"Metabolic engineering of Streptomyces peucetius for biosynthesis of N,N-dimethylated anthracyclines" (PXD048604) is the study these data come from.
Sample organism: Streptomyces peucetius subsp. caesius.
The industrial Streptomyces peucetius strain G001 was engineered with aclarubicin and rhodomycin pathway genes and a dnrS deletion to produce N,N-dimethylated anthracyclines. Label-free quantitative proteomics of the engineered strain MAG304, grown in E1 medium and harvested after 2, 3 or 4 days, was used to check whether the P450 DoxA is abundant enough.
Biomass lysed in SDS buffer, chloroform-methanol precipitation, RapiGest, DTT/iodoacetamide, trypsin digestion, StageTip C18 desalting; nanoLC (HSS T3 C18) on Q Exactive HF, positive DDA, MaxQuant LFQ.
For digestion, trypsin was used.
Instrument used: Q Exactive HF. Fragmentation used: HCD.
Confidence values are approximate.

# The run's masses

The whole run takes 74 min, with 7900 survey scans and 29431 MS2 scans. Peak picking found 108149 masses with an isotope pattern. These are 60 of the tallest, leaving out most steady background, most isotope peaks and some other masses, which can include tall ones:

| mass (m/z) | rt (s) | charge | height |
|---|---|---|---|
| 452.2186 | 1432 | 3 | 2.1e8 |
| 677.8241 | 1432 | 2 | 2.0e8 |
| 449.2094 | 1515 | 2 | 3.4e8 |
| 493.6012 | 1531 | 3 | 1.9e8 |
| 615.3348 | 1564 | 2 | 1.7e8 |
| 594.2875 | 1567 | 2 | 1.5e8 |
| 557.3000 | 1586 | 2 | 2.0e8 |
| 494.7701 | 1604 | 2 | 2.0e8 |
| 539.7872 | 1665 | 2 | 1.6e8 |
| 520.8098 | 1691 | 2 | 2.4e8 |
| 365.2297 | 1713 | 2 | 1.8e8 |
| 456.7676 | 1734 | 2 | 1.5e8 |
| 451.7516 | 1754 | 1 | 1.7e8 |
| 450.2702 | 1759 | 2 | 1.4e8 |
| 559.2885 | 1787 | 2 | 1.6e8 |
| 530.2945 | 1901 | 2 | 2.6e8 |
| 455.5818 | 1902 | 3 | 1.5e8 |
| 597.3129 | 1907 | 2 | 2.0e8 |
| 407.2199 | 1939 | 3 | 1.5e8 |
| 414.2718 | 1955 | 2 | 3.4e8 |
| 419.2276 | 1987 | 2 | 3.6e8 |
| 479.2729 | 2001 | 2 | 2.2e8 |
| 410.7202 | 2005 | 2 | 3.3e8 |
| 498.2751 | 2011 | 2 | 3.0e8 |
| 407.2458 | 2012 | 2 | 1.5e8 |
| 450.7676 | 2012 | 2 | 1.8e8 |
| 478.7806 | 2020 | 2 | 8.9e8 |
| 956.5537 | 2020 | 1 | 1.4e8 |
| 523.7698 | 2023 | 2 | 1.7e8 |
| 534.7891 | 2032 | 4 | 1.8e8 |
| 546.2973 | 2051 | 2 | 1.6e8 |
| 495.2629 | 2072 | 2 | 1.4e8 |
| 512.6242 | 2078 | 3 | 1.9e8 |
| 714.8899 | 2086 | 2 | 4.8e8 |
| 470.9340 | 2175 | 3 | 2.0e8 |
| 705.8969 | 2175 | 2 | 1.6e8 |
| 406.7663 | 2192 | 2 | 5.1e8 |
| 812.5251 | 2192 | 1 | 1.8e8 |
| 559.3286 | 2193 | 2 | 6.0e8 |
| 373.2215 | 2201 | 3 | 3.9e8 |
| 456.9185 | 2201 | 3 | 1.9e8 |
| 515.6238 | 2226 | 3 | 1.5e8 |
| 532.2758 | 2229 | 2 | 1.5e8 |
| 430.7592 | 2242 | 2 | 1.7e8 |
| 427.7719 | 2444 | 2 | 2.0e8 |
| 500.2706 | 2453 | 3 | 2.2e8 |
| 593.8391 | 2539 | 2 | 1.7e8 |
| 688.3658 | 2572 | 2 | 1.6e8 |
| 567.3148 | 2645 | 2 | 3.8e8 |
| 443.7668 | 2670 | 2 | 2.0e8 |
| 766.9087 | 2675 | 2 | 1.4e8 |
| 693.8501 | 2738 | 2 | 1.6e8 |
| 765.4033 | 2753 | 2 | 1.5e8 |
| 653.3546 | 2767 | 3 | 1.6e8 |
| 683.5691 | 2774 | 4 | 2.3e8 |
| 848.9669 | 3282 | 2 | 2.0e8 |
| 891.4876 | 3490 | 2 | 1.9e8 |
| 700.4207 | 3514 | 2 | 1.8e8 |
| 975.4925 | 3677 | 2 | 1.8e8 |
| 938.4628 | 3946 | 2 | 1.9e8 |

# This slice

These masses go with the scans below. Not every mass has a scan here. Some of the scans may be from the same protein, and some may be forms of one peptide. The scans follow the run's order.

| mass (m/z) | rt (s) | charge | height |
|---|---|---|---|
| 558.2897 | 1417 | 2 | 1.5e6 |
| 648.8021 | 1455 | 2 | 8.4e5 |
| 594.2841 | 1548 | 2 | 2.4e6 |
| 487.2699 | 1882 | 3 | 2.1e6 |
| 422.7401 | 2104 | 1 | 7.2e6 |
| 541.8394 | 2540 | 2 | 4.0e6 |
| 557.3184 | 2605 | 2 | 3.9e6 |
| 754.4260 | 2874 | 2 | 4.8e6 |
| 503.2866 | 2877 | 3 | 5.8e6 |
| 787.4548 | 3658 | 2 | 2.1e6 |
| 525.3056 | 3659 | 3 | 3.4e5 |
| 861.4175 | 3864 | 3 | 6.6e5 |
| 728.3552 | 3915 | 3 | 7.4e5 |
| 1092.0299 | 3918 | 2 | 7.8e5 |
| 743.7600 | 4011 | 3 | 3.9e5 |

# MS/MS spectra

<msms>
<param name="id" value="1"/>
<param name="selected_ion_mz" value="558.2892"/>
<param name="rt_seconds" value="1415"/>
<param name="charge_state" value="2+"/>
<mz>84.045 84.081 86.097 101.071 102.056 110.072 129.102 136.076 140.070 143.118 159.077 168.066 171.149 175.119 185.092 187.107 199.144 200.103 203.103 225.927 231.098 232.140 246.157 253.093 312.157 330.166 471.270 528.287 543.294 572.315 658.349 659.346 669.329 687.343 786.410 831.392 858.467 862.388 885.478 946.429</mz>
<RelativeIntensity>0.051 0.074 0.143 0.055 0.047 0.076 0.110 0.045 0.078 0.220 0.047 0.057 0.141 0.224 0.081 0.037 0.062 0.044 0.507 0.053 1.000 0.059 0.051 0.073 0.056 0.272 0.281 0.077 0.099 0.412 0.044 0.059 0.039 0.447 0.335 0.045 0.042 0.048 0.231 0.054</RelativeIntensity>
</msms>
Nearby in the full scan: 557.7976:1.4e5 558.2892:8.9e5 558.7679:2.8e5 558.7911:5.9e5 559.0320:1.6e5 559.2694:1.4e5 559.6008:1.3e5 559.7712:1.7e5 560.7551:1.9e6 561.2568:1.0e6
Assignment: TEVVDTPAAGR, 99%
Peak labels: 84.045 imm(E-18), 102.056 imm(E), 171.149 internal-VV-28, 175.119 y1, 199.144 internal-VV, 200.103 internal-AAG, 203.103 a2, 231.098 b2, 232.140 y2, 312.157 b3-18, 330.166 b3, 471.270 y5, 572.315 y6, 669.329 y7-18, 687.343 y7, 786.410 y8, 885.478 y9

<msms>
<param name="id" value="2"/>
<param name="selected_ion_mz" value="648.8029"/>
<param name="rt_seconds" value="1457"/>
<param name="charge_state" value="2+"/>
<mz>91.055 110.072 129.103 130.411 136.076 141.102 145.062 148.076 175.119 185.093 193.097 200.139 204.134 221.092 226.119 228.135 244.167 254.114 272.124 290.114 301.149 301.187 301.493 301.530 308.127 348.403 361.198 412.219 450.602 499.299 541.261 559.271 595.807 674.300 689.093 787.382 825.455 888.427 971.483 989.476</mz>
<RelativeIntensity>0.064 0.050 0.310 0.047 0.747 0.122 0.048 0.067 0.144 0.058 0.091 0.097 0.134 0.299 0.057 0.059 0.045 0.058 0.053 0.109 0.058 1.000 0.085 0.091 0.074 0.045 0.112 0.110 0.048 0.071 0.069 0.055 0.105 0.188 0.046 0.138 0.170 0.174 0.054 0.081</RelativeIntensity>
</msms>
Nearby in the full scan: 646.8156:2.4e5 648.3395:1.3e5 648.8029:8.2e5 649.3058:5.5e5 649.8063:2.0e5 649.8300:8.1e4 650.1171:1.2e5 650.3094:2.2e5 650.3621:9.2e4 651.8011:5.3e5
Assignment: YGSTTIDEEPK[Carbamidomethyl], 70%
Peak labels: 136.076 imm(Y), 145.062 internal-GS, 193.097 a2, 204.134 y1, 221.092 b2, 290.114 b3-18, 301.187 y2, 308.127 b3, 412.219 y3-18, 541.261 y4-18, 559.271 y4, 674.300 y5, 787.382 y6, 888.427 y7, 989.476 y8

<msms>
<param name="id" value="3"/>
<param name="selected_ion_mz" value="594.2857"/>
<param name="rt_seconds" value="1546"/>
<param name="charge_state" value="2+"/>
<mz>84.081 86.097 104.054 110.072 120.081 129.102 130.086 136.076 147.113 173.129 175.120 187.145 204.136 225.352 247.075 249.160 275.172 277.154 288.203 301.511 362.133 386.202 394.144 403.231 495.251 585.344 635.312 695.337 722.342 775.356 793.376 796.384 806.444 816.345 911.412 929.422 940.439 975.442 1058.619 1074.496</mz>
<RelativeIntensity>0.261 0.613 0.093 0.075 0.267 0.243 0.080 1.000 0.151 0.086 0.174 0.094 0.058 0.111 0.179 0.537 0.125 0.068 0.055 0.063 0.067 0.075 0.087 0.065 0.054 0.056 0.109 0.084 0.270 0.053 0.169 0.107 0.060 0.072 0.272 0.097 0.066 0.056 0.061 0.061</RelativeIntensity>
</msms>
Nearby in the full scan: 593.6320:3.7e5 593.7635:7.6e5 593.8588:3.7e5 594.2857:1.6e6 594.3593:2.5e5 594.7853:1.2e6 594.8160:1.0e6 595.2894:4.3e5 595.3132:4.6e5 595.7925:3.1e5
Assignment: LYDTYEQAGK, 99%
Peak labels: 84.081 imm(K-17), 86.097 imm(L/I), 129.102 y1-18, 130.086 y1-17, 136.076 imm(Y), 147.113 y1, 204.136 y2, 249.160 a2, 275.172 y3, 277.154 b2, 386.202 y4-17, 403.231 y4, 695.337 y6, 796.384 y7, 911.412 y8

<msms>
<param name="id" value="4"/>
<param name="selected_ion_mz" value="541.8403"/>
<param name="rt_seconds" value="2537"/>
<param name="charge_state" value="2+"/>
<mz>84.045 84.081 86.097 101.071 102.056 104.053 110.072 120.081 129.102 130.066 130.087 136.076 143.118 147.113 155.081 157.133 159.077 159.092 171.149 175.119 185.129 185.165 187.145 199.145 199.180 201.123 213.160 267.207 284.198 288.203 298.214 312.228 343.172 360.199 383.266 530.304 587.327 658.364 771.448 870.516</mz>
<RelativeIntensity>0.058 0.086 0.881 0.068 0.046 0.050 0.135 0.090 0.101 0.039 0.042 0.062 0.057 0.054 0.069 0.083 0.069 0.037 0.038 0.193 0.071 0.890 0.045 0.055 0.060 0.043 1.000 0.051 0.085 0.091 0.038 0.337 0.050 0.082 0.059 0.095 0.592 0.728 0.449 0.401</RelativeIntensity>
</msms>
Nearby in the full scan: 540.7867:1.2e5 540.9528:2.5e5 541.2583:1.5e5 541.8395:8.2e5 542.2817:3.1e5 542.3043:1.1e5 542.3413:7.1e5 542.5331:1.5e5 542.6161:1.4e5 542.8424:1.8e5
Assignment: IVVLAGGIGGAR, 99%
Peak labels: 86.097 imm(L/I), 157.133 internal-LA-28, 171.149 internal-VV-28, 175.119 y1, 185.129 internal-LA, 185.165 a2, 199.145 internal-VV, 213.160 b2, 284.198 internal-VLA, 312.228 b3, 343.172 y4-17, 360.199 y4, 383.266 internal-VVLA, 530.304 y6, 587.327 y7, 658.364 y8, 771.448 y9, 870.516 y10

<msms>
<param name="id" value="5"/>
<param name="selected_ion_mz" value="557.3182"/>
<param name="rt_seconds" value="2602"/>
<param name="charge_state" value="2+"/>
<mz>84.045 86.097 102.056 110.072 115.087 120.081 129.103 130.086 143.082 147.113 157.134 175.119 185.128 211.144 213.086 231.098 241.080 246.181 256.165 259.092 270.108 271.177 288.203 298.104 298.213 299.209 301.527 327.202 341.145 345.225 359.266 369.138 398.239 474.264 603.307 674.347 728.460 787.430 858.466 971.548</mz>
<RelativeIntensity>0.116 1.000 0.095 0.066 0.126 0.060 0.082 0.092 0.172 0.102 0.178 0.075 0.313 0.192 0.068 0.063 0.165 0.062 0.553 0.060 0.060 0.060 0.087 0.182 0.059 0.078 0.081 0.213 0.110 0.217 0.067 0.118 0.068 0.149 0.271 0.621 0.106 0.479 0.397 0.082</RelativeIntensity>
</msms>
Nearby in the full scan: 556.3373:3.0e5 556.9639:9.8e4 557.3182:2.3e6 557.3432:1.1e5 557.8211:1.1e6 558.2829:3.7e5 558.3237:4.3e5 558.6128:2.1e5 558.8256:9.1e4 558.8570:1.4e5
Assignment: AALALAEEVRA, 99%
Peak labels: 84.045 imm(E-18), 86.097 imm(L/I), 102.056 imm(E), 115.087 a2, 143.082 b2, 157.134 internal-AL-28, 185.128 internal-AL, 231.098 internal-EE-28, 241.080 internal-EE-18, 256.165 b3, 259.092 internal-EE, 298.213 internal-LAL, 299.209 a4, 327.202 b4, 345.225 y3, 474.264 y4, 603.307 y5, 674.347 y6, 787.430 y7, 858.466 y8, 971.548 y9

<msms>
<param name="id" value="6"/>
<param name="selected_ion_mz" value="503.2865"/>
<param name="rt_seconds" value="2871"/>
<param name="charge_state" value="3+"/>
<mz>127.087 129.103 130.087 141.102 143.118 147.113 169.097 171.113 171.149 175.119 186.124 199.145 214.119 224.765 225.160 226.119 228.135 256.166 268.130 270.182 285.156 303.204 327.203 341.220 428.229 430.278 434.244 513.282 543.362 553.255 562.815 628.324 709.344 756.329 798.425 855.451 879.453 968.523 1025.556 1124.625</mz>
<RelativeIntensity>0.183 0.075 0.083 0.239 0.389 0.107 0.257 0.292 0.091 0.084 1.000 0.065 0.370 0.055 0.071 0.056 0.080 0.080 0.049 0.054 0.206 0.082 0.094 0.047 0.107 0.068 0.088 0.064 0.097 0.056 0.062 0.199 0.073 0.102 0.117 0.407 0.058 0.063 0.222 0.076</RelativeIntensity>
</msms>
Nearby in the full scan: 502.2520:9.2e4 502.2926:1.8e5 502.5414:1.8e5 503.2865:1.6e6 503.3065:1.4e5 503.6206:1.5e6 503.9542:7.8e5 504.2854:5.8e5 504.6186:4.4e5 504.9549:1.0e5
Assignment: NVAVVGLGGLGHMGVK, 99%
Peak labels: 129.103 y1-18, 130.087 y1-17, 143.118 internal-VA-28, 147.113 y1, 171.113 internal-VA, 171.149 internal-VV-28, 186.124 a2, 199.145 internal-VV, 214.119 b2, 228.135 internal-GLG, 256.166 internal-VVG, 268.130 b3-17, 270.182 internal-VAV, 285.156 b3, 303.204 y3, 327.203 internal-AVVG, 341.220 internal-LGGL, 428.229 y9^2, 434.244 y4, 513.282 y11^2, 562.815 y12^2, 628.324 y6, 798.425 y8, 855.451 y9, 1025.556 y11, 1124.625 y12

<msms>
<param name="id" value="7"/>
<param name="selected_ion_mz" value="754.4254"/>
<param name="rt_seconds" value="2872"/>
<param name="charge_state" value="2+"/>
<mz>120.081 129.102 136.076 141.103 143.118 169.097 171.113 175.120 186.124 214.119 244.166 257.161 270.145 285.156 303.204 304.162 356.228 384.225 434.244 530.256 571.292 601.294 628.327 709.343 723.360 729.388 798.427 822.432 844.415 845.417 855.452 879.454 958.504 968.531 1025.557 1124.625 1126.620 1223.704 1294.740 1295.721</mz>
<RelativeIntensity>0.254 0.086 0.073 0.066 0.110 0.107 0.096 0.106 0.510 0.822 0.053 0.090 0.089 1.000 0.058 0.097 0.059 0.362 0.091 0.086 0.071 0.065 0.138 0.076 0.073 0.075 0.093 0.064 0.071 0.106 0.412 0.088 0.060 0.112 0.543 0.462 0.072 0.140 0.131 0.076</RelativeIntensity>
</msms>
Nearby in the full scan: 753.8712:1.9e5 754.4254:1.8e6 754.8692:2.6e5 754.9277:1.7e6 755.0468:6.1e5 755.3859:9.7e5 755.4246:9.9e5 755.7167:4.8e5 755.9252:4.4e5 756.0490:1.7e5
The same neutral mass as scan 6, in a different charge state and at about the same time. Shared peaks include that scan's b3, y3, y4, y6, y8, y9, y11 and y12.
Assignment: NVAVVGLGGLGHMGVK, 99%
Peak labels: 129.102 y1-18, 143.118 internal-VA-28, 171.113 internal-VA, 186.124 a2, 214.119 b2, 257.161 a3, 285.156 b3, 303.204 y3, 356.228 a4, 384.225 b4, 434.244 y4, 628.327 y6, 798.427 y8, 855.452 y9, 968.531 y10, 1025.557 y11, 1124.625 y12, 1223.704 y13, 1294.740 y14

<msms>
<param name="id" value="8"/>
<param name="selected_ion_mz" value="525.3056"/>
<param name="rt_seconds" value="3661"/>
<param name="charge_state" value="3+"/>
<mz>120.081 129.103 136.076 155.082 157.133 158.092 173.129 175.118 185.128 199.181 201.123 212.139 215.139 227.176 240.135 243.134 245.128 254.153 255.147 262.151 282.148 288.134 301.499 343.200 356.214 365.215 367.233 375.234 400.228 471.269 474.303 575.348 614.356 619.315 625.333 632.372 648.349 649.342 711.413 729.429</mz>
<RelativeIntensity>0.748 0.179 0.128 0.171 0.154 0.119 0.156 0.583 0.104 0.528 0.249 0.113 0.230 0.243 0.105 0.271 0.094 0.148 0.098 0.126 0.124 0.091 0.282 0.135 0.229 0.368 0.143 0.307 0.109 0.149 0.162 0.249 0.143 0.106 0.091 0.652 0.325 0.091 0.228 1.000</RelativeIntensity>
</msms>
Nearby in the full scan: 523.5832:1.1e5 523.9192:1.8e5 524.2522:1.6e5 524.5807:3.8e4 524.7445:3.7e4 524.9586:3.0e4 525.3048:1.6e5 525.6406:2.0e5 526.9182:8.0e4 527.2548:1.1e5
Assignment: LLLEFSAAPGTVLSR, 99%
Peak labels: 120.081 imm(F), 155.082 internal-PG, 158.092 y1-17, 173.129 internal-TV-28, 175.118 y1, 199.181 a2, 201.123 internal-TV, 215.139 internal-LE-28, 227.176 b2, 240.135 internal-AAP, 243.134 internal-LE, 245.128 y2-17, 262.151 y2, 356.214 y7-18^2, 365.215 y7^2, 375.234 y3, 474.303 y4, 575.348 y5, 614.356 y6-18, 632.372 y6, 711.413 y7-18, 729.429 y7

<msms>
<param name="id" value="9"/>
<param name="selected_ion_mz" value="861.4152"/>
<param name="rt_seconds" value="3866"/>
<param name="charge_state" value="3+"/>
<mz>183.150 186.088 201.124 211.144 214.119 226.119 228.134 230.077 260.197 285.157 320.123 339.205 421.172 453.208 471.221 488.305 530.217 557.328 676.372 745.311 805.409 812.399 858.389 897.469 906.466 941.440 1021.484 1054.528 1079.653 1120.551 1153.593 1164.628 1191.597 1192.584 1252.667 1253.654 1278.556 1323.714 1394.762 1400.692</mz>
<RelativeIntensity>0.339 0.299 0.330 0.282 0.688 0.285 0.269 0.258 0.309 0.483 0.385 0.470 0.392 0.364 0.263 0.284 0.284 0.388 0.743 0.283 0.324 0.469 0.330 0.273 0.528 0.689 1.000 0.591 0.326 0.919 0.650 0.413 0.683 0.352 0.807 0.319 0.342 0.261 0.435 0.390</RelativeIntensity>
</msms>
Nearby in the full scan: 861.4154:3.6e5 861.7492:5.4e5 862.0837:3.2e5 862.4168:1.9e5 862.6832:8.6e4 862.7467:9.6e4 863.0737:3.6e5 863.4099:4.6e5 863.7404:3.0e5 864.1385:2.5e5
Assignment: SGQQESGALTFGDLAVDTEGMEVLK, 99%
Peak labels: 186.088 internal-GQ, 260.197 y2, 320.123 internal-FGD, 421.172 internal-TFGD, 488.305 y4, 530.217 b5, 676.372 y6, 745.311 b8, 805.409 y7, 812.399 y15^2, 858.389 b9, 906.466 y8, 941.440 b10-18, 1021.484 y9, 1120.551 y10, 1191.597 y11, 1278.556 b13

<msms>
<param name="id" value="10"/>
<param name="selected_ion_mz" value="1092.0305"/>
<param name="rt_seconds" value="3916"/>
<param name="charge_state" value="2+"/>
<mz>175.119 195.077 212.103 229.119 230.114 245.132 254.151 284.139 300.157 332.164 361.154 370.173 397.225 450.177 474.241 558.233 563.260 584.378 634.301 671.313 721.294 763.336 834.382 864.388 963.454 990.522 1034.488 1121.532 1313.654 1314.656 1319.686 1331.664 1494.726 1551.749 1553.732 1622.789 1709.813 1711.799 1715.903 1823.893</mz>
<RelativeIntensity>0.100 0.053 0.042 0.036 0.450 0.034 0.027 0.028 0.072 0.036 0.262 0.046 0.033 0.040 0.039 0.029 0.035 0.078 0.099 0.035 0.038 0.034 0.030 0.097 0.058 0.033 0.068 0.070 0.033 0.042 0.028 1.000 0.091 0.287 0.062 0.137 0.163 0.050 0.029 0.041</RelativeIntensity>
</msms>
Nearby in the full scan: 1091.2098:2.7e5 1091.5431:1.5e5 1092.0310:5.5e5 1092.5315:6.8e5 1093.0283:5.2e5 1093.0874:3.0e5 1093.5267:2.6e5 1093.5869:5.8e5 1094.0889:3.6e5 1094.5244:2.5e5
Assignment: TQMLSAGYPLSAVTEALC[Carbamidomethyl]DR, 99%
Peak labels: 175.119 y1, 212.103 b2-18, 230.114 b2, 245.132 internal-ML, 332.164 internal-MLS, 361.154 b3, 450.177 y3, 474.241 b4, 563.260 y4, 634.301 y5, 671.313 b7-18, 763.336 y6, 834.382 b8-18, 864.388 y7, 963.454 y8, 1034.488 y9, 1121.532 y10, 1313.654 y12-18, 1314.656 y12-18 isotope, 1331.664 y12, 1494.726 y13, 1551.749 y14, 1622.789 y15, 1709.813 y16

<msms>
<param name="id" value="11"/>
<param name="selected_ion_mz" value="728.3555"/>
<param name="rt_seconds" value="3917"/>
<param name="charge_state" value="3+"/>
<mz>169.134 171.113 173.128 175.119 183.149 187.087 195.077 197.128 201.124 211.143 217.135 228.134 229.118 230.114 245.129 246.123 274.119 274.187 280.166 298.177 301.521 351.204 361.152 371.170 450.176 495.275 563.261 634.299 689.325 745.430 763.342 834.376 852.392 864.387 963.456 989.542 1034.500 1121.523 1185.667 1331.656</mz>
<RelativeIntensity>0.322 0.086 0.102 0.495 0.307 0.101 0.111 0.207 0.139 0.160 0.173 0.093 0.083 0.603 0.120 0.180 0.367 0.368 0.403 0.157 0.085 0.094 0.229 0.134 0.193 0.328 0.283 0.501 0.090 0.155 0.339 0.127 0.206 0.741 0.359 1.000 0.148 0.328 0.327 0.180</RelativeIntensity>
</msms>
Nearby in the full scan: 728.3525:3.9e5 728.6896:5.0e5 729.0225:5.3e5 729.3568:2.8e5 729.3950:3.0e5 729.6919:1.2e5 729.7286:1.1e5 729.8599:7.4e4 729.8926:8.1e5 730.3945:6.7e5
The same neutral mass as scan 10, at another charge and at about the same time. Recurring here: scan 10's y4, y5, y6, y7, y8, y9, y10 and y12.
Assignment: TQMLSAGYPLSAVTEALC[Carbamidomethyl]DR, 99%
Peak labels: 171.113 internal-AV, 173.128 internal-LS-28, 175.119 y1, 183.149 internal-PL-28, 201.124 internal-LS, 211.143 internal-PL, 230.114 b2, 280.166 internal-PLS-18, 298.177 internal-PLS, 361.152 b3, 450.176 y3, 563.261 y4, 634.299 y5, 689.325 b7, 763.342 y6, 834.376 b8-18, 852.392 b8, 864.387 y7, 963.456 y8, 1034.500 y9, 1121.523 y10, 1331.656 y12

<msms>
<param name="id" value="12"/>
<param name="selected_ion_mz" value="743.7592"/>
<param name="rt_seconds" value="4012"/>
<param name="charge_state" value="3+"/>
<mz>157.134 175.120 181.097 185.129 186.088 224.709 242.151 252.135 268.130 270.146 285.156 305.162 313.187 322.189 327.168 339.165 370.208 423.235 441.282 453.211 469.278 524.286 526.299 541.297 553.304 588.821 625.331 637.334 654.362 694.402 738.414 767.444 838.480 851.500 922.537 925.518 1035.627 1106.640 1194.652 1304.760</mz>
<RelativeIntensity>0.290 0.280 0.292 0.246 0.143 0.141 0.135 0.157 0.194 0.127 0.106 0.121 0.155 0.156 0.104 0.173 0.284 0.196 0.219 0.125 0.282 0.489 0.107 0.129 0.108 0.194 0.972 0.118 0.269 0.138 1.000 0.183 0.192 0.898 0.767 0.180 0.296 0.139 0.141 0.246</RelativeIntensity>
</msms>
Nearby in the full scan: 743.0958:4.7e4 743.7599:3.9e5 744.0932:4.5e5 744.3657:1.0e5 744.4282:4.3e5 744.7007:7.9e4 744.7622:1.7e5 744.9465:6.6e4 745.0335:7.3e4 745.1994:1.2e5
Assignment: ALQGVGGAIASPTALALITTTFR, 99%
Peak labels: 157.134 a2, 175.120 y1, 185.129 b2, 186.088 internal-QG, 242.151 internal-LQ, 252.135 internal-PTA-18, 270.146 internal-PTA, 285.156 internal-QGV, 305.162 y2-17, 313.187 b3, 322.189 y2, 370.208 b4, 423.235 y3, 441.282 a5, 469.278 b5, 524.286 y4, 526.299 b6, 625.331 y5, 637.334 b8-17, 654.362 b8, 738.414 y6, 767.444 b9, 838.480 b10, 851.500 y7, 922.537 y8, 925.518 b11, 1035.627 y9, 1194.652 b14, 1304.760 y12

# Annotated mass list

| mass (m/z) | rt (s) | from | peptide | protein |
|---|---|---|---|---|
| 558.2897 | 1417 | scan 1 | TEVVDTPAAGR | - |
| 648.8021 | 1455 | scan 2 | YGSTTIDEEPK[Carbamidomethyl] (uncertain) | - |
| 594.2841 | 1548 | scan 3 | LYDTYEQAGK | - |
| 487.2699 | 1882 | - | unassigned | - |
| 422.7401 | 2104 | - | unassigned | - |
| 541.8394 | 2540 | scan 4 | IVVLAGGIGGAR | cofD |
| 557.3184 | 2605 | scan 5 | AALALAEEVRA | cofD |
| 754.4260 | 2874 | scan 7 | NVAVVGLGGLGHMGVK | - |
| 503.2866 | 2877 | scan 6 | NVAVVGLGGLGHMGVK | - |
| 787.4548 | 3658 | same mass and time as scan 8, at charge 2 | LLLEFSAAPGTVLSR | - |
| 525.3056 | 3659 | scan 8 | LLLEFSAAPGTVLSR | - |
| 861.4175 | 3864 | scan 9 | SGQQESGALTFGDLAVDTEGMEVLK | - |
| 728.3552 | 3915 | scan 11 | TQMLSAGYPLSAVTEALC[Carbamidomethyl]DR | cofD |
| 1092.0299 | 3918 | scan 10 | TQMLSAGYPLSAVTEALC[Carbamidomethyl]DR | cofD |
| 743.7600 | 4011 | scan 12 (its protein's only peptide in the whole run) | ALQGVGGAIASPTALALITTTFR | MFS transporter (A0ABY6ID17) (rests on one peptide) |

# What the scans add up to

- Scans 4, 5, 10 and 11: 3 peptides of Phosphoenolpyruvate transferase (cofD, A0ABY6I6A1). These scans cover residues 3-14, 103-122 and 308-318 of its 318 residues.